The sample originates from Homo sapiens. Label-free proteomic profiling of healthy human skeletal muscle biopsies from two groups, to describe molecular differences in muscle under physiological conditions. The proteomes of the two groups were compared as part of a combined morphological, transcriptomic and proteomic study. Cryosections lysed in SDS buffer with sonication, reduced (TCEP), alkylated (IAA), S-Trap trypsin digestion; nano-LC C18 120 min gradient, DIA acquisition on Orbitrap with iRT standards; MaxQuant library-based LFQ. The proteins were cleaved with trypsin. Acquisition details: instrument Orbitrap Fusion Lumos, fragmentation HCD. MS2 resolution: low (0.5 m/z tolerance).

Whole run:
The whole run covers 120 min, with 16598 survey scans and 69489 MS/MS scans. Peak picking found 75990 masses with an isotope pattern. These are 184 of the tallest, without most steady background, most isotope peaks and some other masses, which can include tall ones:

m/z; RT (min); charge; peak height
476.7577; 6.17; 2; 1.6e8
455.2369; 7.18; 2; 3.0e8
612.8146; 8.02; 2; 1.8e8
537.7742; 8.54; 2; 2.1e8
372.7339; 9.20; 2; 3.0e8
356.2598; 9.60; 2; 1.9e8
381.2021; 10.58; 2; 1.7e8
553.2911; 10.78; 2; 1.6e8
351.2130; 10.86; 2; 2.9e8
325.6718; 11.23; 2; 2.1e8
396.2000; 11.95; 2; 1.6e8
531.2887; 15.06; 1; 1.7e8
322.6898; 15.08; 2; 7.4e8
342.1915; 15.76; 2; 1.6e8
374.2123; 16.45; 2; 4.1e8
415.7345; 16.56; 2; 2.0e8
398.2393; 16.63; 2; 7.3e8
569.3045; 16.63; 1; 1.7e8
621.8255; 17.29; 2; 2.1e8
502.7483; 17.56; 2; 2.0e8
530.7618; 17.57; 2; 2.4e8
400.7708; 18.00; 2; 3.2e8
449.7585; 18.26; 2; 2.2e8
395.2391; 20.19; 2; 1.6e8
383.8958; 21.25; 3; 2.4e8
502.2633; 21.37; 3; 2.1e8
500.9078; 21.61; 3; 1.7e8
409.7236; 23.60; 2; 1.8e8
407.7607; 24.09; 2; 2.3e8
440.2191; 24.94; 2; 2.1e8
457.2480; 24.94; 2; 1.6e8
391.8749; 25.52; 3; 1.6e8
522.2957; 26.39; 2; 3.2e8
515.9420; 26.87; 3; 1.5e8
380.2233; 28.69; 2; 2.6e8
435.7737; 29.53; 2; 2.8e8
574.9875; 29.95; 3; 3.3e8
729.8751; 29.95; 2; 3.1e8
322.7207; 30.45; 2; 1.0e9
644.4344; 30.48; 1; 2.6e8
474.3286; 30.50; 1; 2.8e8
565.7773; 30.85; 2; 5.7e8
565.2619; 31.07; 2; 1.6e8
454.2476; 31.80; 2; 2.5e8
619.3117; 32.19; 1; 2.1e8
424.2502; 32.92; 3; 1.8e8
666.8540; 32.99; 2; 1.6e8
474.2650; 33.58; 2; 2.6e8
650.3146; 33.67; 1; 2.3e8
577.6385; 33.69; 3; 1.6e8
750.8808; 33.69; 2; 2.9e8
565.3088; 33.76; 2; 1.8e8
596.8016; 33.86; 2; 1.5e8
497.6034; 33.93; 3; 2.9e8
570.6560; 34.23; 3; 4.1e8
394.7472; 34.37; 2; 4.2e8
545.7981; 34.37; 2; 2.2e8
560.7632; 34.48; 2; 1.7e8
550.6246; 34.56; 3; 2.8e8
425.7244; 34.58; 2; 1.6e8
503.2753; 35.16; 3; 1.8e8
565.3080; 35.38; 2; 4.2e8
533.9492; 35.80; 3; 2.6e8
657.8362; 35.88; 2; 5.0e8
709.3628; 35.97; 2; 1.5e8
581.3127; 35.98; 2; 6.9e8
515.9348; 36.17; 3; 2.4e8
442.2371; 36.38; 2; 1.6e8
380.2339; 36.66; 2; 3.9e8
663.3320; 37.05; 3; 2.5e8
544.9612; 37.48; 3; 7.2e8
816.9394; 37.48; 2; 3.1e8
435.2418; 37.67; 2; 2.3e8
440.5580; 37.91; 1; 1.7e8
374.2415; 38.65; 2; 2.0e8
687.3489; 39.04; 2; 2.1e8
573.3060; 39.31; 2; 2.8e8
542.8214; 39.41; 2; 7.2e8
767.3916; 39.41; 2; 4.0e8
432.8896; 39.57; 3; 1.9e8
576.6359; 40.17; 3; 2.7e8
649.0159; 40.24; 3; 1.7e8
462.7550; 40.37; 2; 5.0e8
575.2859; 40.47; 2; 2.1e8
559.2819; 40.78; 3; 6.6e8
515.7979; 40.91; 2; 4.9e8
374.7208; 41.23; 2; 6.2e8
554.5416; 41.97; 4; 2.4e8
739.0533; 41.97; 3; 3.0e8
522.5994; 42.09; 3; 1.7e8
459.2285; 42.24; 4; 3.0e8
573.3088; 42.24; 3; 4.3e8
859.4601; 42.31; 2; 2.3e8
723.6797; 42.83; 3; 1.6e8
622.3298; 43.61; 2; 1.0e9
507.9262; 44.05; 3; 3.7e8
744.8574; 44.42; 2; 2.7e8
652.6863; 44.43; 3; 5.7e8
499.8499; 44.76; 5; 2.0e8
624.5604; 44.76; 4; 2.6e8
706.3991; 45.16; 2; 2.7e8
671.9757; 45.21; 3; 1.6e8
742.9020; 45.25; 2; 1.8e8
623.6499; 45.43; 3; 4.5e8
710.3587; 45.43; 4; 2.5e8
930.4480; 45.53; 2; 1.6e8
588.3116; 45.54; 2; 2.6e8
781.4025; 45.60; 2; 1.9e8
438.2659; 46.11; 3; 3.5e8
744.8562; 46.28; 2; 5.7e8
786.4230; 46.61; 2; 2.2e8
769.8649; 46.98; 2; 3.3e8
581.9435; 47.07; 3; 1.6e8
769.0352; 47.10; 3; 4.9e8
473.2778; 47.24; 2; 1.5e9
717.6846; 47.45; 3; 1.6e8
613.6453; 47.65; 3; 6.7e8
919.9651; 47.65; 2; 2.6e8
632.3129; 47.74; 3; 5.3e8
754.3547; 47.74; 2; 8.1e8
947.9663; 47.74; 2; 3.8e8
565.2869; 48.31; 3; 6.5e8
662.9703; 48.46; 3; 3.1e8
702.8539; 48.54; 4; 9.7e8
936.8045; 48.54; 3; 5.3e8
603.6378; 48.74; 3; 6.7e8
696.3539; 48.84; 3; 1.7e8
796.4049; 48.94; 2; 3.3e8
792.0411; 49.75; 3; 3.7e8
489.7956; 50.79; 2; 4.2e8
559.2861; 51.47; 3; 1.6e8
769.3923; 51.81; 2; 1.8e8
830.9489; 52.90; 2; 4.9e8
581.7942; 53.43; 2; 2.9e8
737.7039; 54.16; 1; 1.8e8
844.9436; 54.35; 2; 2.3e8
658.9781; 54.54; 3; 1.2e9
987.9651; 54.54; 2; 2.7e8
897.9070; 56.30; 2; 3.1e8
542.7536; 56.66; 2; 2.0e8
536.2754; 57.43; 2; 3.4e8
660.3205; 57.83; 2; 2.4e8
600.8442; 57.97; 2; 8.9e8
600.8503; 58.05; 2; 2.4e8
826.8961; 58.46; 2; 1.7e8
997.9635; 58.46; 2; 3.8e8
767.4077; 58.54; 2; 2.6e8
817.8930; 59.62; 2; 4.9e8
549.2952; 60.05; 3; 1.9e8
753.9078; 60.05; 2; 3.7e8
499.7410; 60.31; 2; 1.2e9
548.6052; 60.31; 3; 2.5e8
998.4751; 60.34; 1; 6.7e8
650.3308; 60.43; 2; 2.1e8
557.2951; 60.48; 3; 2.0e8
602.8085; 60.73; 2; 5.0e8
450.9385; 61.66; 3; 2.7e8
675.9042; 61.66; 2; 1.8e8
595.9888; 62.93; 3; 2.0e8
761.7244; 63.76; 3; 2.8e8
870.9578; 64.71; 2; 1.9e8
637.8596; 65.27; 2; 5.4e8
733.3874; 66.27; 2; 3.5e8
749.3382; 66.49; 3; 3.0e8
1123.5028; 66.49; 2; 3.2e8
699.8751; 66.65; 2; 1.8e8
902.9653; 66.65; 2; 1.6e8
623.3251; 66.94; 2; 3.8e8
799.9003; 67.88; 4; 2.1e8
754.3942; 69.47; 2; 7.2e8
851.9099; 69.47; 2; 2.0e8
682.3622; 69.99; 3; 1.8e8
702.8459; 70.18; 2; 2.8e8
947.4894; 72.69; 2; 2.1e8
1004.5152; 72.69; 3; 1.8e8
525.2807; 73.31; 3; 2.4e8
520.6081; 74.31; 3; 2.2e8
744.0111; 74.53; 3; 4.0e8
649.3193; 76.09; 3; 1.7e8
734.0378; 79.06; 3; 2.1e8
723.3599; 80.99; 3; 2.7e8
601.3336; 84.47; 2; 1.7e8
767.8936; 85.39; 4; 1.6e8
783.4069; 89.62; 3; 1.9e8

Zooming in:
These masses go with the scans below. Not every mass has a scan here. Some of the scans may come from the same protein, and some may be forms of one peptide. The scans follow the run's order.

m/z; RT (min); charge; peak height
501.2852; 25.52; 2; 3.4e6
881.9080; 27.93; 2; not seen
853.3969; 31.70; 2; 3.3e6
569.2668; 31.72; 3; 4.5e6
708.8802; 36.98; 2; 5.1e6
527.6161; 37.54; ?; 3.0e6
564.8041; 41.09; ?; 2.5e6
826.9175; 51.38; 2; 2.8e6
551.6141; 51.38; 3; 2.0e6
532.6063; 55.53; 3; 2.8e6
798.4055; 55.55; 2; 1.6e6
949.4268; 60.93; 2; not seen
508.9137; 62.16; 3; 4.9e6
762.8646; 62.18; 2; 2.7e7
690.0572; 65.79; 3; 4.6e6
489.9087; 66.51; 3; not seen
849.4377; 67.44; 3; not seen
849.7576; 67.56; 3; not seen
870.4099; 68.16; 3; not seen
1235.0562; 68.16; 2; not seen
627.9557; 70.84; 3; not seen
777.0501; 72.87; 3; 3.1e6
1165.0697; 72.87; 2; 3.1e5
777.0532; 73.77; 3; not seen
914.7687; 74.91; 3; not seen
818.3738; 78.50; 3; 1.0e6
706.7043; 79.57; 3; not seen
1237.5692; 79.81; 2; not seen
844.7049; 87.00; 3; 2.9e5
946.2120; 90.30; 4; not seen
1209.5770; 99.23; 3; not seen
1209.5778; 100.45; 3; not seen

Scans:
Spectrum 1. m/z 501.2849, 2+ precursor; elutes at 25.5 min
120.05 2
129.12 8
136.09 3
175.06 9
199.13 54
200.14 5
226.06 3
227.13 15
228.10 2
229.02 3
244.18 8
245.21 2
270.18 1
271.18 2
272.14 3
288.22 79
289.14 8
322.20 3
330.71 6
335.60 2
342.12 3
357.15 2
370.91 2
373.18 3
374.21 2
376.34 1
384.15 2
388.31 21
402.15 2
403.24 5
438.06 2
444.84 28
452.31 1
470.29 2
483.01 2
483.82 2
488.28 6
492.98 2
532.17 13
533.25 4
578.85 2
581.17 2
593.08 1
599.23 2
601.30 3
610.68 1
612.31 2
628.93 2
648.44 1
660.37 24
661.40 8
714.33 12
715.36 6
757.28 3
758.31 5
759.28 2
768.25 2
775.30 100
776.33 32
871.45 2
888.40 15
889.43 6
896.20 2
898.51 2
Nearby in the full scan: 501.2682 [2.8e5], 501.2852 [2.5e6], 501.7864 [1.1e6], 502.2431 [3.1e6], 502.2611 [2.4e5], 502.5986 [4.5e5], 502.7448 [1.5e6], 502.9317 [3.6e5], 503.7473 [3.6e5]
Proposed peptide: IIDKEDLR
Match confidence: confident, 99%
Source protein: Myosin regulatory light chain 11 (MYL11, Q96A32)
Peaks accounted for:
- y1, 175.06
- y2, 288.22
- y3, 403.24
- y4, 532.17
- y5, 660.37
- y5 2+, 330.71
- y6, 775.30
- y6 2+, 388.31
- y7, 888.40
- y7 2+, 444.84
- b2, 227.13
- b3, 342.12
- b4, 470.29
- b5, 599.23
- b6, 714.33
- y2-NH3, 271.18
- y6-H2O, 757.28
- y6-NH3, 758.31
- y7-NH3, 871.45
- a2, 199.13
- y4 iso1, 533.25
- y5 iso1, 661.40
- b6 iso1, 715.36
- y6-NH3 iso1, 759.28
- y6 iso1, 776.33
- y7 iso1, 889.43

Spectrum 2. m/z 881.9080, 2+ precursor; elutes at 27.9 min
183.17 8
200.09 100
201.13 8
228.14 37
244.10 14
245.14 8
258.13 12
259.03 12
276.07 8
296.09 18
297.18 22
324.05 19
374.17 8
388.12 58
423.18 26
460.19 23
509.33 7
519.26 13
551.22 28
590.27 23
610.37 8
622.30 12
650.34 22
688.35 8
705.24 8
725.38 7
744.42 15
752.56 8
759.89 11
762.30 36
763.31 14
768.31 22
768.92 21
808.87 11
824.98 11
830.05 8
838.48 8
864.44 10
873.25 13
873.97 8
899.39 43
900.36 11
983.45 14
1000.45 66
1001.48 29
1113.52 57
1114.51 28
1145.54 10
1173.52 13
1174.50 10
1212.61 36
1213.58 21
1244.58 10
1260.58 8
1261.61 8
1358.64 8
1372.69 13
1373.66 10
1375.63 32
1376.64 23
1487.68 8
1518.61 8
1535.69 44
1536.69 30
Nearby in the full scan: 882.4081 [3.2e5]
Proposed peptide: NIC(+57.02)YVITHGDAKDQE
Match confidence: confident, 99%
Source protein: Myosin regulatory light chain 11 (MYL11, Q96A32)
Peaks accounted for:
- y2, 276.07
- y4, 519.26
- y5, 590.27
- y6, 705.24
- y7, 762.30
- y8, 899.39
- y9, 1000.45
- y10, 1113.52
- y11, 1212.61
- y12, 1375.63
- y13, 1535.69
- y13 2+, 768.31
- y14 2+, 824.98
- b2, 228.14
- b3, 388.12
- b4, 551.22
- b5, 650.34
- b7, 864.44
- b10, 1173.52
- b11, 1244.58
- b12, 1372.69
- b13, 1487.68
- y2-H2O, 258.13
- y2-NH3, 259.03
- y3-NH3, 374.17
- y12-NH3, 1358.64
- y13-NH3, 1518.61
- a2, 200.09
- a5, 622.30
- a10, 1145.54
- b13 2+ or y7-H2O, 744.42
- b8-H2O or y9-NH3, 983.45
- y8 iso1, 900.36
- y10 iso1, 1114.51
- b10 iso1, 1174.50
- y11 iso1, 1213.58
- b12 iso1, 1373.66
- y12 iso1, 1376.64
- y13 iso1, 1536.69

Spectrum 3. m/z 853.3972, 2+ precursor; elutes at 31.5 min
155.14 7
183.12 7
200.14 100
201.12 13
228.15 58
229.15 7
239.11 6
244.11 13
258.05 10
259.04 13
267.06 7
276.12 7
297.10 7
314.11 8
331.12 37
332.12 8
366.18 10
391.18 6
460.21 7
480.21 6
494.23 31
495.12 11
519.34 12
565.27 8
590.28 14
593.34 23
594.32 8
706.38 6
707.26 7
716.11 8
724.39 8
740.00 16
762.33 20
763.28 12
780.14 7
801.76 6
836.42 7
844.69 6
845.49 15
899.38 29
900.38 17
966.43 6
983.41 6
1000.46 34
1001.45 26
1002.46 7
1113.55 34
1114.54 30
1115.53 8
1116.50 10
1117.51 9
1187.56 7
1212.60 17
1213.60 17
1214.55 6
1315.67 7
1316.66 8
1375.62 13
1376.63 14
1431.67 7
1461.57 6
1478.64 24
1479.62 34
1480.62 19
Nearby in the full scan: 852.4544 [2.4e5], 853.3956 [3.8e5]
Compared with scan 2, the neutral mass is about 57.02 Da lighter. Recurring here: scan 2's y4, y5, y7, y8, y9, y10, y11 and y12. Shifted by that mass: that scan's b3 to 331.12, b4 to 494.23, b5 to 593.34, b10 to 1116.50, b11 to 1187.56.
Proposed peptide: NICYVITHGDAKDQE
Match confidence: confident, 99%
Source protein: Myosin regulatory light chain 11 (MYL11, Q96A32)
Peaks accounted for:
- y2, 276.12
- y3, 391.18
- y4, 519.34
- y5, 590.28
- y7, 762.33
- y8, 899.38
- y9, 1000.46
- y10, 1113.55
- y11, 1212.60
- y12, 1375.62
- y13, 1478.64
- y13 2+, 740.00
- b2, 228.15
- b3, 331.12
- b4, 494.23
- b5, 593.34
- b6, 706.38
- b10, 1116.50
- b11, 1187.56
- b12, 1315.67
- y2-H2O, 258.05
- y2-NH3, 259.04
- y13-NH3, 1461.57
- b3-NH3, 314.11
- a2, 200.14
- a5, 565.27
- b4 iso1, 495.12
- b5 iso1, 594.32
- y7 iso1, 763.28
- y8 iso1, 900.38
- y10 iso1, 1114.54
- b10 iso1, 1117.51

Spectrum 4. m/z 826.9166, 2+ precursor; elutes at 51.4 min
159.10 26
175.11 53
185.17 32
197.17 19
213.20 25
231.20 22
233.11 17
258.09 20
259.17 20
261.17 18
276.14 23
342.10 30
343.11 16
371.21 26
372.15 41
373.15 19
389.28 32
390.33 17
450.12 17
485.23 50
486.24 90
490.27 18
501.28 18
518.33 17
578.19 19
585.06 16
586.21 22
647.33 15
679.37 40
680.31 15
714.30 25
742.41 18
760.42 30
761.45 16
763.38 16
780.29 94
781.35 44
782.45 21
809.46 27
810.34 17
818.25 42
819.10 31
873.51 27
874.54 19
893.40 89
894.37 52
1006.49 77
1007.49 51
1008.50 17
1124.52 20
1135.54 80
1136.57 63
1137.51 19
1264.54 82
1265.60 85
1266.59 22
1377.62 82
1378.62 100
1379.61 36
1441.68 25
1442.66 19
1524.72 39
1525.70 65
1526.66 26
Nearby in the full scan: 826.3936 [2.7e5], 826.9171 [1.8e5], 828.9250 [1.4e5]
Proposed peptide: KFLEELLTTQC(+57.02)DR
Match confidence: confident, 99%
Source protein: Myosin regulatory light chain 11 (MYL11, Q96A32)
Peaks accounted for:
- y1, 175.11
- y3, 450.12
- y4, 578.19
- y5, 679.37
- y6, 780.29
- y7, 893.40
- y8, 1006.49
- y9, 1135.54
- y10, 1264.54
- y11, 1377.62
- y12, 1524.72
- b2, 276.14
- b3, 389.28
- b4, 518.33
- b5, 647.33
- b6, 760.42
- b7, 873.51
- b2-H2O, 258.09
- b2-NH3, 259.17
- b3-H2O, 371.21
- b4-NH3, 501.28
- b6-H2O, 742.41
- a4, 490.27
- precursor-H2O 2+, 818.25
- y5 iso1, 680.31
- b6 iso1, 761.45
- y6 iso1, 781.35
- b7 iso1, 874.54
- y7 iso1, 894.37
- y8 iso1, 1007.49
- y9 iso1, 1136.57

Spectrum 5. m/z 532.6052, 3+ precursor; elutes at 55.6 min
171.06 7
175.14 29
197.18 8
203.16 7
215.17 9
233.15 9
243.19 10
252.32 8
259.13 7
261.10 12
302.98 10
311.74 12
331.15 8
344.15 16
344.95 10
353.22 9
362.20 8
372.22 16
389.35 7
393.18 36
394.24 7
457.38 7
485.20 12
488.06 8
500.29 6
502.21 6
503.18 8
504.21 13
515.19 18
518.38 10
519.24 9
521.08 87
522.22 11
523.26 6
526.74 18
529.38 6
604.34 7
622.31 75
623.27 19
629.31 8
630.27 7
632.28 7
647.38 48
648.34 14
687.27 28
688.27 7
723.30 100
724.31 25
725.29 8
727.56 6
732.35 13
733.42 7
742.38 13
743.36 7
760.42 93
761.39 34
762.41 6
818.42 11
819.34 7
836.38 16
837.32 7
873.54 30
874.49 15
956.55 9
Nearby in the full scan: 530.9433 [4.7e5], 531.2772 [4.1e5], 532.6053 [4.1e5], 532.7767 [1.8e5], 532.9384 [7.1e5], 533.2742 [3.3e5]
Relative to scan 4, this peptide measures about 57.02 Da lighter. The peaks in common include that scan's b3, b4, b5, b6, b7 and y1. Moved by the same mass: scan 4's y3 to 393.18, y4 to 521.08, y5 to 622.31, y6 to 723.30, y7 to 836.38.
Proposed peptide: KFLEELLTTQCDR
Match confidence: confident, 99%
Source protein: Myosin regulatory light chain 11 (MYL11, Q96A32)
Peaks accounted for:
- y1, 175.14
- y3, 393.18
- y3 2+, 197.18
- y4, 521.08
- y4 2+, 261.10
- y5, 622.31
- y5 2+, 311.74
- y6, 723.30
- y6 2+, 362.20
- y7, 836.38
- b3, 389.35
- b4, 518.38
- b5, 647.38
- b6, 760.42
- b7, 873.54
- y4-H2O, 503.18
- y4-NH3, 504.21
- y6-H2O 2+, 353.22
- y7-H2O, 818.42
- b2-NH3, 259.13
- b4-H2O, 500.29
- b5-H2O, 629.31
- b6-H2O, 742.38
- b8-H2O, 956.55
- b9-H2O 2+, 529.38
- precursor-H2O 3+, 526.74
- y3 iso1, 394.24
- y4 iso1, 522.22
- y5 iso1, 623.27
- b5 iso1, 648.34
- y6 iso1, 724.31
- b6-H2O iso1, 743.36
- b6 iso1, 761.39
- y7 iso1, 837.32
- b7 iso1, 874.49

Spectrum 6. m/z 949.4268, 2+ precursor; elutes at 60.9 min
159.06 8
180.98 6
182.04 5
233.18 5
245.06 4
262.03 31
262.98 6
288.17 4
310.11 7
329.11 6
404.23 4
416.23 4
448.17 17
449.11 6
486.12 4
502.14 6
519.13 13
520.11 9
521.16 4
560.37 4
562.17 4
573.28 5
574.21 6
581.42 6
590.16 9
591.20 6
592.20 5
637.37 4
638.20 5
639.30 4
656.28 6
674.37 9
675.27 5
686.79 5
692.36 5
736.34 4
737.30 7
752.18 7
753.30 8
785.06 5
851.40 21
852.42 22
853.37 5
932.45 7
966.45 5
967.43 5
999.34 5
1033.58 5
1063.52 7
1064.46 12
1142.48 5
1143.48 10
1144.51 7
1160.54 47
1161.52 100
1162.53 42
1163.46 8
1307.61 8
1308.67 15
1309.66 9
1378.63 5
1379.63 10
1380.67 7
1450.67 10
Proposed peptide: NM(+15.99)WAAFPPDVGGN(+0.98)VDYK
Match confidence: fairly confident, 85%
Source protein: Myosin regulatory light chain 11 (MYL11, Q96A32)
Peaks accounted for:
- y2, 310.11
- y5, 639.30
- y7, 753.30
- y8, 852.42
- y10, 1064.46
- y11, 1161.52
- y11 2+, 581.42
- y12, 1308.67
- y13, 1379.63
- y14, 1450.67
- b2, 262.03
- b3, 448.17
- b4, 519.13
- b5, 590.16
- b6, 737.30
- y7-NH3, 736.34
- y11-H2O, 1143.48
- b2-NH3, 245.06
- b4-NH3, 502.14
- b5-NH3, 573.28
- a5, 562.17
- imm(W), 159.06
- b3 iso1, 449.11
- y8 iso1, 853.37
- y11 iso1, 1162.53
- y12 iso1, 1309.66
- y13 iso1, 1380.67

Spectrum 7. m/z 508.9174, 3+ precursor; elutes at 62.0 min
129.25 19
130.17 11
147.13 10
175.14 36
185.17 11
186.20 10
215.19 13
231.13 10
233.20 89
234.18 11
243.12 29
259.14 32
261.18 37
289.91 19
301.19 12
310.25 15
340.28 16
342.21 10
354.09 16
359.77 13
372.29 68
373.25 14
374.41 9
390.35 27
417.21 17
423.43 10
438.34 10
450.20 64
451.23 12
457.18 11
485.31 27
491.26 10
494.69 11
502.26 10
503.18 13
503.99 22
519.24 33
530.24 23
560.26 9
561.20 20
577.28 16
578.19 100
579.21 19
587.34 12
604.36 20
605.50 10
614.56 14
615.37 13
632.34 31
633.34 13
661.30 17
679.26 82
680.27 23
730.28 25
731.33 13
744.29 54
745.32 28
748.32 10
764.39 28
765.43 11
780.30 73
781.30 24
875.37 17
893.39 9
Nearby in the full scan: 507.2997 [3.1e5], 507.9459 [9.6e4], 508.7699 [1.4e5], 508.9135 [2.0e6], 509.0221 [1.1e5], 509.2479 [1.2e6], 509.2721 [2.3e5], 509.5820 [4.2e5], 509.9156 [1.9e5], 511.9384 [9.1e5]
Relative to scan 4, the neutral mass is about 128.09 Da lighter. Shared peaks include that scan's y1, y3, y4, y5, y6 and y7. Moved by the same mass: scan 4's b3 to 261.18 (b2 here), b5 to 519.24 (b4 here), b6 to 632.34 (b5 here).
Proposed peptide: FLEELLTTQC(+57.02)DR
Match confidence: confident, 99%
Source protein: Myosin regulatory light chain 11 (MYL11, Q96A32)
Peaks accounted for:
- y1, 175.14
- y3, 450.20
- y4, 578.19
- y5, 679.26
- y5 2+, 340.28
- y6, 780.30
- y7, 893.39
- y8 2+, 503.99
- b2, 261.18
- b4, 519.24
- b5, 632.34
- y4-H2O, 560.26
- y4-NH3, 561.20
- y5-H2O, 661.30
- b2-H2O, 243.12
- b3-H2O, 372.29
- a2, 233.20
- a4, 491.26
- a5, 604.36
- y3 iso1, 451.23
- y4 iso1, 579.21
- b5 iso1, 633.34
- y5 iso1, 680.27
- y6 iso1, 781.30

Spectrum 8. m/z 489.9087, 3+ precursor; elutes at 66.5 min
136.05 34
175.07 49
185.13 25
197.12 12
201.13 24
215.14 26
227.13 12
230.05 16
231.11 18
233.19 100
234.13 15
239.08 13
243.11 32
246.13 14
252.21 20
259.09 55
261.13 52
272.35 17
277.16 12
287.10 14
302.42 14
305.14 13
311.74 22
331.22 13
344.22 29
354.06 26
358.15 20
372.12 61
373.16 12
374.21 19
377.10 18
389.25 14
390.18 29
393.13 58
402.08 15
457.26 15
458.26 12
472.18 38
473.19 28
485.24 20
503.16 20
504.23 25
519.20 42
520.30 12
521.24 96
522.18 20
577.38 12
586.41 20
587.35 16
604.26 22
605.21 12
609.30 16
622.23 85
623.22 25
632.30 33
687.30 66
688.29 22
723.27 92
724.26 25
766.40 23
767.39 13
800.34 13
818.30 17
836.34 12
Compared with scan 7, this peptide measures about 57.03 Da lighter. Recurring here: that scan's b2, b4, b5 and y1. Moved by the same mass, divided by the ion's charge: that scan's y3 to 393.13, y4 to 521.24, y5 to 622.23, y5 2+ to 311.74, y6 to 723.27.
Proposed peptide: FLEELLTTQCDR
Match confidence: confident, 99%
Source protein: Myosin regulatory light chain 11 (MYL11, Q96A32)
Peaks accounted for:
- y1, 175.07
- y3, 393.13
- y4, 521.24
- y5, 622.23
- y5 2+, 311.74
- y6, 723.27
- y7, 836.34
- b2, 261.13
- b3, 390.18
- b4, 519.20
- b5, 632.30
- y4-H2O, 503.16
- b2-H2O, 243.11
- b3-H2O, 372.12
- a2, 233.19
- b4 iso1, 520.30
- y4 iso1, 522.18
- y5 iso1, 623.22
- y6 iso1, 724.26

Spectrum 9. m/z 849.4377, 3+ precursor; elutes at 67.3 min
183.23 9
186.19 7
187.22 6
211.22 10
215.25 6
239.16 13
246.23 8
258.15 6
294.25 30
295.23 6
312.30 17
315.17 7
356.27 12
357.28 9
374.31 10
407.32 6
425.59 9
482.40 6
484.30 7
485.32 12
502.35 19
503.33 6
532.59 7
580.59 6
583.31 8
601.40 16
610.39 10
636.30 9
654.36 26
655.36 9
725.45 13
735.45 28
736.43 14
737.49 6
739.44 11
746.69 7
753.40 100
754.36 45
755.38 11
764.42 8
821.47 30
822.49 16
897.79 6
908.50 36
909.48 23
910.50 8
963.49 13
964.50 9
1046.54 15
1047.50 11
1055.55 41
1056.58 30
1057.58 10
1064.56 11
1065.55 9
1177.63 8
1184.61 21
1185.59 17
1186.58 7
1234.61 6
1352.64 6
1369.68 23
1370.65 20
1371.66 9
Proposed peptide: THTQDAVPLTLGQEFSGYVQQVK
Match confidence: confident, 99%
Source protein: Fumarate hydratase, mitochondrial (FH, P07954)
Peaks accounted for:
- y2, 246.23
- y3, 374.31
- y4, 502.35
- y5, 601.40
- y6, 764.42
- y7, 821.47
- y8, 908.50
- y9, 1055.55
- y10, 1184.61
- y12, 1369.68
- y16 2+, 897.79
- b2, 239.16
- b5, 583.31
- b6, 654.36
- b7, 753.40
- b9, 963.49
- b9 2+, 482.40
- b10, 1064.56
- b11, 1177.63
- b12, 1234.61
- b14 2+, 746.69
- y3-H2O, 356.27
- y4-H2O, 484.30
- y4-NH3, 485.32
- y12-NH3, 1352.64
- b6-H2O, 636.30
- b7-H2O, 735.45
- b10-H2O, 1046.54
- a2, 211.22
- y4 iso1, 503.33
- b6 iso1, 655.36
- b7-H2O iso1, 736.43
- b7 iso1, 754.36
- y7 iso1, 822.49
- y8 iso1, 909.48
- b9 iso1, 964.50
- y9 iso1, 1056.58
- b10 iso1, 1065.55
- y10 iso1, 1185.59
- y12 iso1, 1370.65

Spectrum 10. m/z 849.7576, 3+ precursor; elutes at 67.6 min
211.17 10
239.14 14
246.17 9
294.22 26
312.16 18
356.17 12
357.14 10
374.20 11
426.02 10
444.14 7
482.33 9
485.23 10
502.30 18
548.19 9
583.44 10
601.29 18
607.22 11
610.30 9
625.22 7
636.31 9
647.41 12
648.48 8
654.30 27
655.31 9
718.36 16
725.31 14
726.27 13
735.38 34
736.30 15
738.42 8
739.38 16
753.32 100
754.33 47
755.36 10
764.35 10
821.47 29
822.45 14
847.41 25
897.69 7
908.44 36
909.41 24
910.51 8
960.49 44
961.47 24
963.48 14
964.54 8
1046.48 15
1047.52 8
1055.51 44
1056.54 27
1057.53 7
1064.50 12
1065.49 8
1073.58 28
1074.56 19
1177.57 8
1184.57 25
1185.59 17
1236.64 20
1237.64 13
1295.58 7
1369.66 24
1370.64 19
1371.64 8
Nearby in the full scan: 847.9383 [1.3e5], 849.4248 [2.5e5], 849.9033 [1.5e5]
Proposed peptide: THTQDAVPLTLGQ(+0.98)EFSGYVQQVK
Match confidence: tentative, 50%
Other contenders: THTQDAVPLTLGQEFSGYVQQVK with an M+1 precursor (tentative, 45%)
Source protein: Fumarate hydratase, mitochondrial (FH, P07954)
Peaks accounted for under the best match:
- y2, 246.17
- y3, 374.20
- y4, 502.30
- y5, 601.29
- y6, 764.35
- y7, 821.47
- y8, 908.44
- y9, 1055.51
- y10, 1184.57
- b2, 239.14
- b6, 654.30
- b7, 753.32
- b9, 963.48
- b9 2+, 482.33
- b10, 1064.50
- b11, 1177.57
- y3-H2O, 356.17
- y4-NH3, 485.23
- y11-H2O, 1295.58
- b6-H2O, 636.31
- b7-H2O, 735.38
- b10-H2O, 1046.48
- a2, 211.17
- a3, 312.16
- a7, 725.31
- b6 iso1, 655.31
- b7 iso1, 754.33
- y7 iso1, 822.45
- y8 iso1, 909.41
- b9 iso1, 964.54
- y9 iso1, 1056.54
- b10 iso1, 1065.49
- y10 iso1, 1185.59

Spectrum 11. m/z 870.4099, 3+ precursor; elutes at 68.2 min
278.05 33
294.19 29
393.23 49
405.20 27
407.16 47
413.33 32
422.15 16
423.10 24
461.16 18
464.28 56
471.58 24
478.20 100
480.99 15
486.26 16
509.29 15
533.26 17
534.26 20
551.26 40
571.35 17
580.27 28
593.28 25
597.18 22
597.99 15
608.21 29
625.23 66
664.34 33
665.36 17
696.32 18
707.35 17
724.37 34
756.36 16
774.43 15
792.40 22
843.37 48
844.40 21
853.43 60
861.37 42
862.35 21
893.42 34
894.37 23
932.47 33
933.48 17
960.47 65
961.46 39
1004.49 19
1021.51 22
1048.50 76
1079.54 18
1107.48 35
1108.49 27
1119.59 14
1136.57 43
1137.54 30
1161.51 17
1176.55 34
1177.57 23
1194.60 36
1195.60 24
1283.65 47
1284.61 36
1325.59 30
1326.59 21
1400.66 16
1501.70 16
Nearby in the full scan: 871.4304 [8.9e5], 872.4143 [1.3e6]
Proposed peptide: RTVEGGSSSVFSMFDQTQIQEFK with an M+1 precursor
Match confidence: leaning, 80%
Source protein: Myosin regulatory light chain 11 (MYL11, Q96A32), if the peptide is right
Peaks accounted for:
- y2, 294.19
- y3, 423.10
- y4, 551.26
- y5, 664.34
- y6, 792.40
- y7, 893.42
- y8, 1021.51
- y9, 1136.57
- y10, 1283.65
- y12, 1501.70
- b4, 486.26
- b9, 861.37
- b10, 960.47
- b10 2+, 480.99
- b11, 1107.48
- b12, 1194.60
- b13, 1325.59
- y3-H2O, 405.20
- y4-H2O, 533.26
- y4-NH3, 534.26
- y8-NH3, 1004.49
- y9-NH3, 1119.59
- b8-H2O, 756.36
- b9-H2O, 843.37
- b8 or y6-H2O, 774.43
- y5 iso1, 665.36
- b9 iso1, 862.35
- y7 iso1, 894.37
- b11 iso1, 1108.49
- y9 iso1, 1137.54
- b12 iso1, 1195.60
- y10 iso1, 1284.61
- b13 iso1, 1326.59

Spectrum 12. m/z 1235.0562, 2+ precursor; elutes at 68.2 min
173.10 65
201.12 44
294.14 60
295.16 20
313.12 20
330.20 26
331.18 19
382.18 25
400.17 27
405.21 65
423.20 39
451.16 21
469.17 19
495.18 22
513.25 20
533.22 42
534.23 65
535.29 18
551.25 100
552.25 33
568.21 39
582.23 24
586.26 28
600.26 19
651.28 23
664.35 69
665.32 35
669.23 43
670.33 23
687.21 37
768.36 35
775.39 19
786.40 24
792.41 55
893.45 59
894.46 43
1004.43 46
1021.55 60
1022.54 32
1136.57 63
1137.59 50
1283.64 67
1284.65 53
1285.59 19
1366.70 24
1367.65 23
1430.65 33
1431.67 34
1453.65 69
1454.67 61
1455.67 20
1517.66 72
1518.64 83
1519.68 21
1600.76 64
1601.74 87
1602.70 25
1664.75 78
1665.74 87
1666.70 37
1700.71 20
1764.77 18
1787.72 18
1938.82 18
Proposed peptide: TVEGGSSSVFSM(+15.99)FDQ(+0.98)TQIQEFK
Match confidence: tentative, 60%
Other contenders: TVEGGSSSVFSM(+15.99)FDQTQ(+0.98)IQEFK (doubtful, 5%); TVEGGSSSVFSM(+15.99)FDQTQIQ(+0.98)EFK (doubtful, 5%)
Source protein: Myosin regulatory light chain 11 (MYL11, Q96A32), if the peptide is right
Peaks accounted for under the best match:
- y2, 294.14
- y3, 423.20
- y4, 551.25
- y5, 664.35
- y6, 792.41
- y7, 893.45
- y8, 1022.54
- y11, 1431.67
- y12, 1518.64
- y13, 1665.74
- y14, 1764.77
- y16, 1938.82
- b2, 201.12
- b3, 330.20
- y3-H2O, 405.21
- y4-H2O, 533.22
- y4-NH3, 534.23
- y6-NH3, 775.39
- b3-NH3, 313.12
- b6-H2O, 513.25
- b7-H2O, 600.26
- b8-H2O, 687.21
- b9-H2O, 786.40
- b17-H2O, 1787.72
- a2, 173.10
- y4-NH3 iso1, 535.29
- y4 iso1, 552.25
- y5 iso1, 665.32
- y7 iso1, 894.46
- y12 iso1, 1519.68
- y13 iso1, 1666.70

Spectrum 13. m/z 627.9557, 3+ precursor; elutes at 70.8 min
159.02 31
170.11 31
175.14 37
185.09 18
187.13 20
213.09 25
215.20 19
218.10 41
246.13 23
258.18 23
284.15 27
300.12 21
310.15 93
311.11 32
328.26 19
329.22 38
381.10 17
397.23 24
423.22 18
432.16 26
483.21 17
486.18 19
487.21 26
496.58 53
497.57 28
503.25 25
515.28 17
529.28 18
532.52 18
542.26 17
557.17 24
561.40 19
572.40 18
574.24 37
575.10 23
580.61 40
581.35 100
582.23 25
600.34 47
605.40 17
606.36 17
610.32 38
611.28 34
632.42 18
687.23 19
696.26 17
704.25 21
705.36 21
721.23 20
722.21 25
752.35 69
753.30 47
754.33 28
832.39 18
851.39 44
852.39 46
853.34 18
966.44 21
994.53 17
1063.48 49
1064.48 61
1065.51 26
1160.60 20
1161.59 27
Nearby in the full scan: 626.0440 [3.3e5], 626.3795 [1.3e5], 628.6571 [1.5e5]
Against scan 6, the neutral mass is about 15.99 Da lighter. Shared peaks include scan 6's y2, y7, y8, y10, y11 and y11 2+. Moved by the same mass: scan 6's b2 to 246.13, b3 to 432.16, b4 to 503.25, b5 to 574.24, b6 to 721.23.
Proposed peptide: NMWAAFPPDVGGN(+0.98)VDYK
Match confidence: fairly confident, 85%
Source protein: Myosin regulatory light chain 11 (MYL11, Q96A32)
Peaks accounted for:
- y2, 310.15
- y3 2+, 213.09
- y6, 696.26
- y7, 753.30
- y8, 852.39
- y10, 1064.48
- y11, 1161.59
- y11 2+, 581.35
- b2, 246.13
- b3, 432.16
- b4, 503.25
- b5, 574.24
- b6, 721.23
- y11-H2O 2+, 572.40
- b4-NH3, 486.18
- b5-NH3, 557.17
- b6-NH3, 704.25
- a2, 218.10
- imm(W), 159.02
- y7 iso1, 754.33
- y8 iso1, 853.34
- y10 iso1, 1065.51

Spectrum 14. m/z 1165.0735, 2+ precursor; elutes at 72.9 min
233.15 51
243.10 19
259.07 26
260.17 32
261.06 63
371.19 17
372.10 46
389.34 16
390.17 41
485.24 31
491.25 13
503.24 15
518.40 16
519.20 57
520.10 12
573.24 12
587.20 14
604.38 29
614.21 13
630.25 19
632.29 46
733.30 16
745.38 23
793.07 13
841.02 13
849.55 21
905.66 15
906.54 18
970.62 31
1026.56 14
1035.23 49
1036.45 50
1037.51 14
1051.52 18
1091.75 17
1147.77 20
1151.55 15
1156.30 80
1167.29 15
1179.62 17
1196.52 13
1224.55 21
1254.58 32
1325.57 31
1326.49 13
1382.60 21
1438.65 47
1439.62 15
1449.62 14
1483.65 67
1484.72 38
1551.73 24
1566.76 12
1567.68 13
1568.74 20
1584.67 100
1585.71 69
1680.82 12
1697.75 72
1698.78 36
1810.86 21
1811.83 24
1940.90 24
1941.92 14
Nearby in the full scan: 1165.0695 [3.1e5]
Relative to scan 7, this peptide measures about 804.40 Da heavier. Shared peaks include scan 7's b2, b4 and b5. Moved by the same mass: scan 7's y3 to 1254.58 (y10 here), y4 to 1382.60 (y11 here), y5 to 1483.65 (y12 here), y6 to 1584.67 (y13 here), y7 to 1697.75 (y14 here).
Proposed peptide: FLEELLTTQCDRFSQEEIK
Match confidence: confident, 99%
Source protein: Myosin regulatory light chain 11 (MYL11, Q96A32)
Peaks accounted for:
- y2, 260.17
- y3, 389.34
- y4, 518.40
- y6, 733.30
- y8, 1036.45
- y9, 1151.55
- y10, 1254.58
- y11, 1382.60
- y12, 1483.65
- y13, 1584.67
- y13 2+, 793.07
- y14, 1697.75
- y14 2+, 849.55
- y15, 1810.86
- y16 2+, 970.62
- y17 2+, 1035.23
- y18 2+, 1091.75
- b2, 261.06
- b3, 390.17
- b4, 519.20
- b5, 632.29
- b6, 745.38
- b12, 1449.62
- b16, 1940.90
- y3-H2O, 371.19
- y13-H2O, 1566.76
- y13-NH3, 1567.68
- y14-NH3, 1680.82
- b5-H2O, 614.21
- a2, 233.15
- a4, 491.25
- a5, 604.38
- a13, 1568.74
- b2-H2O or y2-NH3, 243.10
- precursor-H2O 2+, 1156.30
- b4 iso1, 520.10
- y8 iso1, 1037.51
- y12 iso1, 1484.72
- y13 iso1, 1585.71
- y14 iso1, 1698.78
- b16 iso1, 1941.92

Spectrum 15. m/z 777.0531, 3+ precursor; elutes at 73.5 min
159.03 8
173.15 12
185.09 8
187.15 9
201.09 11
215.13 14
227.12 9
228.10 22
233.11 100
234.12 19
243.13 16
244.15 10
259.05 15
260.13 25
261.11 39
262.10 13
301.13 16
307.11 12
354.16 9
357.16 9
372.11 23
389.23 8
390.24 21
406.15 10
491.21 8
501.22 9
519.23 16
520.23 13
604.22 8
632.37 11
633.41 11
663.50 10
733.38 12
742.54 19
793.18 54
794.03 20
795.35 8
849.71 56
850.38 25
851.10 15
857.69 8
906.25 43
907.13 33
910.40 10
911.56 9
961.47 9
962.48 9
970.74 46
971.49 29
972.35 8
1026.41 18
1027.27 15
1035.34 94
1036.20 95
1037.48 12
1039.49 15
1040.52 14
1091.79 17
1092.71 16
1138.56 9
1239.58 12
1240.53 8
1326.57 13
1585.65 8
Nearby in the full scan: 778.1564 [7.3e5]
Same neutral mass as scan 14, in a different charge state. The peaks in common include that scan's b3, b4, b5, y2, y3, y6, y13 2+ and y14 2+.
Proposed peptide: FLEELLTTQCDRFSQEEIK
Match confidence: confident, 99%
Source protein: Myosin regulatory light chain 11 (MYL11, Q96A32)
Peaks accounted for:
- y2, 260.13
- y3, 389.23
- y6, 733.38
- y12 2+, 742.54
- y13 2+, 793.18
- y14 2+, 849.71
- b2, 261.11
- b3, 390.24
- b4, 519.23
- b5, 632.37
- y16-H2O 2+, 961.47
- a2, 233.11
- a4, 491.21
- b2-H2O or y2-NH3, 243.13
- b3-H2O or y3-NH3, 372.11
- b4-H2O or y4-NH3, 501.22
- y15 2+ or b15 2+, 906.25
- y16 2+ or b16 2+, 970.74
- b17 2+ or y17 2+, 1035.34
- y18 2+ or b18 2+, 1091.79

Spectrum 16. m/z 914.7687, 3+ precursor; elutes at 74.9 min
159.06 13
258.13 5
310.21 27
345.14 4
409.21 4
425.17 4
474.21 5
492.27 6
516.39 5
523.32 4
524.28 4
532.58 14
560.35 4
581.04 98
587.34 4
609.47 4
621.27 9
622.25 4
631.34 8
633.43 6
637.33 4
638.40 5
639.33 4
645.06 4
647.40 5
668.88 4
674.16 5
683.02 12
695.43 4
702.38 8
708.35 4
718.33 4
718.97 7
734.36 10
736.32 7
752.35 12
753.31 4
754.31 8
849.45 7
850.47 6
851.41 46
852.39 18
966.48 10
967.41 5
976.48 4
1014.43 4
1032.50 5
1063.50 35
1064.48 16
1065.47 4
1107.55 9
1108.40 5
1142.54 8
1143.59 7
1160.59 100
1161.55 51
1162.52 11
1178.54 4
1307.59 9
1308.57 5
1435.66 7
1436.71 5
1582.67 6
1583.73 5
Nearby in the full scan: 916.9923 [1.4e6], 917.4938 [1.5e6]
Proposed peptide: FSQEEIKNMWAAFPPDVGGNVDYK
Match confidence: confident, 99%
Source protein: Myosin regulatory light chain 11 (MYL11, Q96A32)
Peaks accounted for:
- y2, 310.21
- y3, 425.17
- y4, 524.28
- y5, 638.40
- y6, 695.43
- y7, 752.35
- y8, 851.41
- y9, 966.48
- y10, 1063.50
- y10 2+, 532.58
- y11, 1160.59
- y11 2+, 581.04
- y12, 1307.59
- b4, 492.27
- b5, 621.27
- b6, 734.36
- b8, 976.48
- b9, 1107.55
- b10 2+, 647.40
- b11 2+, 683.02
- b12, 1435.66
- b12 2+, 718.33
- b13, 1582.67
- y11-H2O, 1142.54
- b3-H2O, 345.14
- b4-H2O, 474.21
- y19-H2O 3+ or y19-NH3 3+, 702.38
- imm(W), 159.06
- b5 iso1, 622.25
- y7 iso1, 753.31
- y8 iso1, 852.39
- y9 iso1, 967.41
- y10 iso1, 1064.48
- b9 iso1, 1108.40
- y11 iso1, 1161.55
- y12 iso1, 1308.57
- b12 iso1, 1436.71
- b13 iso1, 1583.73

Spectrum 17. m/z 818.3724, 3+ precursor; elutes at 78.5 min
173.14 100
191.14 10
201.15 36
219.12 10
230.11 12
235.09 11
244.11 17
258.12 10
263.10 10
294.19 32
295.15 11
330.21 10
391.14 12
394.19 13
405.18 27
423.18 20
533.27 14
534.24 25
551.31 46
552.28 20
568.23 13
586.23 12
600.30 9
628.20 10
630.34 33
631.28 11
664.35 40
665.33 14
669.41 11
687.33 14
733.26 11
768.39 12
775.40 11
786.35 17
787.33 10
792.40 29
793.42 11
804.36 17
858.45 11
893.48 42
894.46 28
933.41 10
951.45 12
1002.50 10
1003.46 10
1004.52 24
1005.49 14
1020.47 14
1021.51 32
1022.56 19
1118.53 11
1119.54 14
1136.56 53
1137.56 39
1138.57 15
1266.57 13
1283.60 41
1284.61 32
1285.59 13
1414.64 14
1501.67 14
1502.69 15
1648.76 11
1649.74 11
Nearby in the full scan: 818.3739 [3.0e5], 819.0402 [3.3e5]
Proposed peptide: TVEGGSSSVFSMFDQTQIQEFK with an M+1 precursor
Match confidence: tentative, 45%
Other contenders: TVEGGSSSVFSMFDQ(+0.98)TQIQEFK (doubtful, 15%)
Source protein: Myosin regulatory light chain 11 (MYL11, Q96A32), if the peptide is right
Peaks accounted for under the best match:
- y2, 294.19
- y3, 423.18
- y4, 551.31
- y5, 664.35
- y6, 792.40
- y7, 893.48
- y8, 1021.51
- y9, 1136.56
- y10, 1283.60
- y11, 1414.64
- y12, 1501.67
- y13, 1648.76
- b2, 201.15
- b3, 330.21
- b9, 804.36
- b10, 951.45
- y3-H2O, 405.18
- y4-H2O, 533.27
- y4-NH3, 534.24
- y6-NH3, 775.40
- y8-H2O, 1003.46
- y8-NH3, 1004.52
- y9-H2O, 1118.53
- y9-NH3, 1119.54
- y10-NH3, 1266.57
- b7-H2O, 600.30
- b8-H2O, 687.33
- b9-H2O, 786.35
- b10-H2O, 933.41
- b11-H2O, 1020.47
- a2, 173.14
- y4 iso1, 552.28
- y5 iso1, 665.33
- b9-H2O iso1, 787.33
- y6 iso1, 793.42
- y7 iso1, 894.46
- y8-NH3 iso1, 1005.49
- y8 iso1, 1022.56
- y9 iso1, 1137.56
- y10 iso1, 1284.61
- y12 iso1, 1502.69
- y13 iso1, 1649.74

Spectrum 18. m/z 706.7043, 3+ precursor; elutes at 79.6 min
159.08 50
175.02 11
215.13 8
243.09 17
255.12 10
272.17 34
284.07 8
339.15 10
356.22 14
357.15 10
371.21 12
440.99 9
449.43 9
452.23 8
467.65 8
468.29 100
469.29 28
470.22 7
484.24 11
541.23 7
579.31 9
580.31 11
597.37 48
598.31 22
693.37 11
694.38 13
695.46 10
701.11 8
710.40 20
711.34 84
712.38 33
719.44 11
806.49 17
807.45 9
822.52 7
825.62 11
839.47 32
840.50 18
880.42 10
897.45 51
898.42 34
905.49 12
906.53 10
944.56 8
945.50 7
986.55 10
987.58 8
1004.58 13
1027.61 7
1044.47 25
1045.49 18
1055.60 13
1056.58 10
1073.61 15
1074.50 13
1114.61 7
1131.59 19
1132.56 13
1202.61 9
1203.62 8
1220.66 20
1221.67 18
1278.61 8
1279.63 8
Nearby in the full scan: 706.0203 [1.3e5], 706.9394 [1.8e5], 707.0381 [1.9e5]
Proposed peptide: KN(+0.98)QLLLEFSFWNEPVPR
Match confidence: doubtful, 25%
Other contenders: KNQLLLEFSFWNEPVPR with an M+1 precursor (doubtful, 20%); KNQLLLEFSFWN(+0.98)EPVPR (doubtful, 10%); KNQ(+0.98)LLLEFSFWNEPVPR (doubtful, 10%)
Source protein: Protein NipSnap homolog 2 (NIPSNAP2, O75323), if the peptide is right
Peaks accounted for under the best match:
- y1, 175.02
- y2, 272.17
- y3, 371.21
- y4, 468.29
- y5, 597.37
- y6, 711.34
- y7, 897.45
- y7 2+, 449.43
- y8, 1044.47
- y9, 1131.59
- y10, 1278.61
- b4 2+, 243.09
- b8, 987.58
- y2-NH3, 255.12
- y5-H2O, 579.31
- y7-NH3, 880.42
- y8-NH3, 1027.61
- y9-NH3, 1114.61
- y16-H2O 2+, 986.55
- b7-H2O, 822.52
- b6 2+ or y6 2+, 356.22
- b5-H2O or y5-NH3, 580.31
- y6-H2O or b6-H2O, 693.37
- b6-NH3 or y6-NH3, 694.38
- imm(W), 159.08
- y4 iso1, 469.29
- y6 iso1, 712.38
- y7 iso1, 898.42
- y8 iso1, 1045.49
- y9 iso1, 1132.56

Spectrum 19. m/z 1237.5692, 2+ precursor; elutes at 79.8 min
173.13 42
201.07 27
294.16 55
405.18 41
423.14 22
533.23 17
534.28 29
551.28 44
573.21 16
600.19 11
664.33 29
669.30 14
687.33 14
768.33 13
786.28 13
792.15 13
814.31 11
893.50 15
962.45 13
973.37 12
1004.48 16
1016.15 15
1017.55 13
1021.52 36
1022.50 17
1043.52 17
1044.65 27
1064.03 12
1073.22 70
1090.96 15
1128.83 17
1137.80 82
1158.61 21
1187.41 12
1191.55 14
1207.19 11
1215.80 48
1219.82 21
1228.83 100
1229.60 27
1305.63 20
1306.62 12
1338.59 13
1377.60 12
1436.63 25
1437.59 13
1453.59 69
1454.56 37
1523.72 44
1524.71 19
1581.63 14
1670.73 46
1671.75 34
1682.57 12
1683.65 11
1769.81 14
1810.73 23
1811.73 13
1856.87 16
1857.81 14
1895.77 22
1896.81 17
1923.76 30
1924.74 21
Proposed peptide: TVEGGSSSVFSMFDQTQIQEFK + a sodium ion in place of a proton (+21.982 Da) (site open)
Match confidence: fairly confident, 90%
Source protein: Myosin regulatory light chain 11 (MYL11, Q96A32)
Peaks accounted for:
- y2, 294.16
- y3, 423.14
- y4, 551.28
- y5, 664.33
- y7, 893.50
- y8, 1021.52
- y9, 1158.61
- y10, 1305.63
- y11, 1436.63
- y12, 1523.72
- y13, 1670.73
- y14, 1769.81
- y15, 1856.87
- y17 2+, 1016.15
- y18 2+, 1044.65
- y19 2+, 1073.22
- y20 2+, 1137.80
- b2, 201.07
- b14, 1453.59
- b15, 1581.63
- b16, 1682.57
- b17, 1810.73
- b18, 1923.76
- y3-H2O, 405.18
- y4-H2O, 533.23
- y4-NH3, 534.28
- y8-NH3, 1004.48
- y19-H2O 2+, 1064.03
- b7-H2O, 600.19
- b8-H2O, 687.33
- b9-H2O, 786.28
- a2, 173.13
- precursor-H2O 2+, 1228.83
- y8 iso1, 1022.50
- y10 iso1, 1306.62
- y11 iso1, 1437.59
- b14 iso1, 1454.56
- y12 iso1, 1524.71
- y13 iso1, 1671.75
- b16 iso1, 1683.65
- b17 iso1, 1811.73
- y15 iso1, 1857.81
- b18 iso1, 1924.74

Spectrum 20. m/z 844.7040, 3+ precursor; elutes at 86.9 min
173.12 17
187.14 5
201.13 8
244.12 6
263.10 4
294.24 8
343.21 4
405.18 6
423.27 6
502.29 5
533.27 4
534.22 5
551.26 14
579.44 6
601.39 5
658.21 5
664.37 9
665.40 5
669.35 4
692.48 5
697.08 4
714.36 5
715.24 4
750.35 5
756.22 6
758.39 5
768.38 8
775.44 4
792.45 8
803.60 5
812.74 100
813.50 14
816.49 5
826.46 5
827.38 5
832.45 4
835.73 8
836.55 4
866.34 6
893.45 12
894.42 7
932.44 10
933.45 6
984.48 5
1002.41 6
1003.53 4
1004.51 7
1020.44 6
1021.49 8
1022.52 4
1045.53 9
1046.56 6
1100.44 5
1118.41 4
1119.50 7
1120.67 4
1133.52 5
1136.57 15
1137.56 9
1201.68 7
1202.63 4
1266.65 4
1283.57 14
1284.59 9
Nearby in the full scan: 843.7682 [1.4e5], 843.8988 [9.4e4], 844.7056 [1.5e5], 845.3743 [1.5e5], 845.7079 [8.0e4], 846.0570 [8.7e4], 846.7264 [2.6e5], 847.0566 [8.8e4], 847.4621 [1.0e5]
Proposed peptide: TVEGGS(+79.97)SSVFSMFDQTQIQEFK
Match confidence: doubtful, 35%
Other contenders: TVEGGSS(+79.97)SVFSMFDQTQIQEFK (doubtful, 35%); TVEGGSSS(+79.97)VFSMFDQTQIQEFK (doubtful, 25%)
Source protein: Myosin regulatory light chain 11 (MYL11, Q96A32)
Peaks accounted for under the best match:
- y2, 294.24
- y3, 423.27
- y4, 551.26
- y5, 664.37
- y6, 792.45
- y7, 893.45
- y8, 1021.49
- y9, 1136.57
- y10, 1283.57
- b2, 201.13
- b11, 1118.41
- y3-H2O, 405.18
- y4-H2O, 533.27
- y4-NH3, 534.22
- y6-NH3, 775.44
- y8-NH3, 1004.51
- y9-NH3, 1119.50
- b9-H2O, 866.34
- b11-H3PO4, 1020.44
- b11-H2O, 1100.44
- a2, 173.12
- y7 iso1, 894.42
- y8 iso1, 1022.52
- y9-NH3 iso1, 1120.67
- y9 iso1, 1137.56
- y10 iso1, 1284.59

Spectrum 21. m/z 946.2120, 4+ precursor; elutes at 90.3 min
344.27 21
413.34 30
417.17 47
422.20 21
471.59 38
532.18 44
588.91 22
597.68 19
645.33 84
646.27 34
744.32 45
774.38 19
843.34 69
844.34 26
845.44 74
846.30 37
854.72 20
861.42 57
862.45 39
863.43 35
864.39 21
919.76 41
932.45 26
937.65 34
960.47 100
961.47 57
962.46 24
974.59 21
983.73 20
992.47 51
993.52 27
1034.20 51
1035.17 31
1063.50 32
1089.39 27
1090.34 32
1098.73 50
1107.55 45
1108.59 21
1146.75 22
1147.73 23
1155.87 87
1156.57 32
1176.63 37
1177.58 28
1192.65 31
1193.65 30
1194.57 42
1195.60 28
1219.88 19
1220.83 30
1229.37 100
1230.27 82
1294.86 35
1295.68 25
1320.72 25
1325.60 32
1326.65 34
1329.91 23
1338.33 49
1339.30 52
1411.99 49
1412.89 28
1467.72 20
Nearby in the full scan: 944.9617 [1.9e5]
Proposed peptide: RTVEGGSSSVFSMFDQTQIQEFKEAFTVIDQNR
Match confidence: confident, 99%
Source protein: Myosin regulatory light chain 11 (MYL11, Q96A32)
Peaks accounted for:
- y3, 417.17
- y4, 532.18
- y5, 645.33
- y6, 744.32
- y7, 845.44
- y8, 992.47
- y9, 1063.50
- y10, 1192.65
- y11, 1320.72
- y12, 1467.72
- y16 2+, 983.73
- y17 2+, 1034.20
- y19 2+, 1155.87
- y20 2+, 1229.37
- y21 2+, 1294.86
- y22 2+, 1338.33
- y23 2+, 1411.99
- b7 2+, 344.27
- b8, 774.38
- b9, 861.42
- b10, 960.47
- b11, 1107.55
- b12, 1194.57
- b12 2+, 597.68
- b13, 1325.60
- y19-H2O 2+, 1146.75
- a10, 932.45
- y5 iso1, 646.27
- y7 iso1, 846.30
- b9 iso1, 862.45
- b10 iso1, 961.47
- y8 iso1, 993.52
- b11 iso1, 1108.59
- b12 iso1, 1195.60
- b13 iso1, 1326.65

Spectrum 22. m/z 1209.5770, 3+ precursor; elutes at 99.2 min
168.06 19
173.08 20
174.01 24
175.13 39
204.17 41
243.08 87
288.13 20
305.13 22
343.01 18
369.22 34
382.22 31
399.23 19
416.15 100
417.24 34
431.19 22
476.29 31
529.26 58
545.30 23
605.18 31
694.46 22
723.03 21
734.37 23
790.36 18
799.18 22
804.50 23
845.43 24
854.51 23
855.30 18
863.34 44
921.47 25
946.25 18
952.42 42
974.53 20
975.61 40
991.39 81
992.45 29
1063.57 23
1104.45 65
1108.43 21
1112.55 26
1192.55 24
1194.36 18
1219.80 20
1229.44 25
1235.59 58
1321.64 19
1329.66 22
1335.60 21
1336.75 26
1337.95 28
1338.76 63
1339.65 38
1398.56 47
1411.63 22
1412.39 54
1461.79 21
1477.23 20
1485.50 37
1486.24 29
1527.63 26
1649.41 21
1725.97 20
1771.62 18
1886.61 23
Against scan 21, the neutral mass is about 155.11 Da lighter. Shared peaks include that scan's y7, y9, y10, y20 2+, y22 2+ and y23 2+.
Proposed peptide: TVEGGSSSVFSMFDQTQIQ(+0.98)EFKEAFTVIDQNR
Match confidence: tentative, 55%
Other contenders: TVEGGSSSVFSMFDQTQIQEFKEAFTVIDQNR with an M+1 precursor (doubtful, 25%)
Source protein: Myosin regulatory light chain 11 (MYL11, Q96A32), if the peptide is right
Peaks accounted for under the best match:
- y1, 175.13
- y7, 845.43
- y9, 1063.57
- y10, 1192.55
- y12 2+, 734.37
- y13 2+, 799.18
- y14, 1725.97
- y14 2+, 863.34
- y20 2+, 1229.44
- y22 2+, 1338.76
- y23 2+, 1412.39
- y24 2+, 1461.79
- y29 2+, 1649.41
- b9, 804.50
- b10 2+, 476.29
- y3-H2O, 399.23
- y8-H2O, 974.53
- y22-H2O 2+, 1329.66
- b4-H2O, 369.22
- a2, 173.08

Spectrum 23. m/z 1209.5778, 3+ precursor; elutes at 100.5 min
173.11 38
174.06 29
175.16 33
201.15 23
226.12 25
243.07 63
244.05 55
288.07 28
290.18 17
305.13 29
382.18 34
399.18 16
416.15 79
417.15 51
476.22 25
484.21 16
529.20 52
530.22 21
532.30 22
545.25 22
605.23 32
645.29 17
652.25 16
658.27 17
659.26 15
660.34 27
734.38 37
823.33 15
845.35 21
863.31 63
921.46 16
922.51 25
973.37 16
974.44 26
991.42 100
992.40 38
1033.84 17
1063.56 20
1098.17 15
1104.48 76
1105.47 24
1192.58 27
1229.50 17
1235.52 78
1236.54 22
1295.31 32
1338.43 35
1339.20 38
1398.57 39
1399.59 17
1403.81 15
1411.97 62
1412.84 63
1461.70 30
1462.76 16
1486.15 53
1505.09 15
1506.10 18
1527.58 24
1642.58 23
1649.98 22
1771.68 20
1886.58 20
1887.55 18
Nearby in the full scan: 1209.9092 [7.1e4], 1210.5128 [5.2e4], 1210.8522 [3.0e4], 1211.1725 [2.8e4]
Proposed peptide: TVEGGSSSVFSMFDQTQIQEFKEAFTVIDQNR with an M+1 precursor
Match confidence: tentative, 55%
Other contenders: TVEGGSSSVFSMFDQ(+0.98)TQIQEFKEAFTVIDQNR (doubtful, 15%); TVEGGSSSVFSMFDQTQIQ(+0.98)EFKEAFTVIDQNR (doubtful, 10%)
Source protein: Myosin regulatory light chain 11 (MYL11, Q96A32)
Peaks accounted for under the best match:
- y1, 175.16
- y5, 645.29
- y7, 845.35
- y9, 1063.56
- y10, 1192.58
- y12 2+, 734.38
- y17 2+, 1033.84
- y18 2+, 1098.17
- y20 2+, 1229.50
- y22 2+, 1338.43
- y23 2+, 1411.97
- y24 2+, 1461.70
- y25 2+, 1505.09
- b2, 201.15
- b10 2+, 476.22
- y3-H2O, 399.18
- b16-H2O, 1642.58
- b17-NH3, 1771.68
- a2, 173.11
- y4 or y9 2+, 532.30
- y14 2+ or y21 3+, 863.31

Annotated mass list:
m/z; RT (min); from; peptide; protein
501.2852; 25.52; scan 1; IIDKEDLR; MYL11
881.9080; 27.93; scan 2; NIC(+57.02)YVITHGDAKDQE; MYL11
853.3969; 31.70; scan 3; NICYVITHGDAKDQE; MYL11
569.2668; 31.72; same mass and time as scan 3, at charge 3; NICYVITHGDAKDQE; MYL11
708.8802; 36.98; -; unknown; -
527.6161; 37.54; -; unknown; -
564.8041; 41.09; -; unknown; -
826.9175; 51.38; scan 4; KFLEELLTTQC(+57.02)DR; MYL11
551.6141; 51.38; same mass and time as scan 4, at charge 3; KFLEELLTTQC(+57.02)DR; MYL11
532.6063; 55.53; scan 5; KFLEELLTTQCDR; MYL11
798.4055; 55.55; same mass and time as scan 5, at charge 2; KFLEELLTTQCDR; MYL11
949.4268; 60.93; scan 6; NM(+15.99)WAAFPPDVGGN(+0.98)VDYK; MYL11
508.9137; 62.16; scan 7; FLEELLTTQC(+57.02)DR; MYL11
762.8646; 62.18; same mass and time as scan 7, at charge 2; FLEELLTTQC(+57.02)DR; MYL11
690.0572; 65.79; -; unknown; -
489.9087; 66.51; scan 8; FLEELLTTQCDR; MYL11
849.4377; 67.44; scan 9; THTQDAVPLTLGQEFSGYVQQVK; FH
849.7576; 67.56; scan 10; THTQDAVPLTLGQ(+0.98)EFSGYVQQVK (uncertain); FH
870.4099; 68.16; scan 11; RTVEGGSSSVFSMFDQTQIQEFK with an M+1 precursor (uncertain); MYL11, if the peptide is right
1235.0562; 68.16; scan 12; TVEGGSSSVFSM(+15.99)FDQ(+0.98)TQIQEFK (uncertain); MYL11, if the peptide is right
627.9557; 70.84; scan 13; NMWAAFPPDVGGN(+0.98)VDYK; MYL11
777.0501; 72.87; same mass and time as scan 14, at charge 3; FLEELLTTQCDRFSQEEIK; MYL11
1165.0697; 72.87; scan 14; FLEELLTTQCDRFSQEEIK; MYL11
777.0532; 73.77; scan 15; FLEELLTTQCDRFSQEEIK; MYL11
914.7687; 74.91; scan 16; FSQEEIKNMWAAFPPDVGGNVDYK; MYL11
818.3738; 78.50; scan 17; TVEGGSSSVFSMFDQTQIQEFK with an M+1 precursor (only a guess); MYL11, if the peptide is right
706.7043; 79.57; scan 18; KN(+0.98)QLLLEFSFWNEPVPR (only a guess); NIPSNAP2, if the peptide is right
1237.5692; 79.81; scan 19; TVEGGSSSVFSMFDQTQIQEFK + a sodium ion in place of a proton (+21.982 Da) (site open); MYL11
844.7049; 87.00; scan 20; TVEGGS(+79.97)SSVFSMFDQTQIQEFK (site uncertain); MYL11
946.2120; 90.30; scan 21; RTVEGGSSSVFSMFDQTQIQEFKEAFTVIDQNR; MYL11
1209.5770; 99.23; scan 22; TVEGGSSSVFSMFDQTQIQ(+0.98)EFKEAFTVIDQNR (uncertain); MYL11, if the peptide is right
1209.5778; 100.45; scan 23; TVEGGSSSVFSMFDQTQIQEFKEAFTVIDQNR with an M+1 precursor (modification uncertain); MYL11

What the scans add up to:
- Scans 1, 2, 3, 4, 5, 6, 7, 8, 13, 14, 15, 16, 19, 20, 21 and 23: 10 peptides of Myosin regulatory light chain 11 (MYL11, Q96A32). These scans cover residues 9-41, 44-51 and 118-169 of its 169 residues. Scans 11, 12, 17 and 22 may belong here too.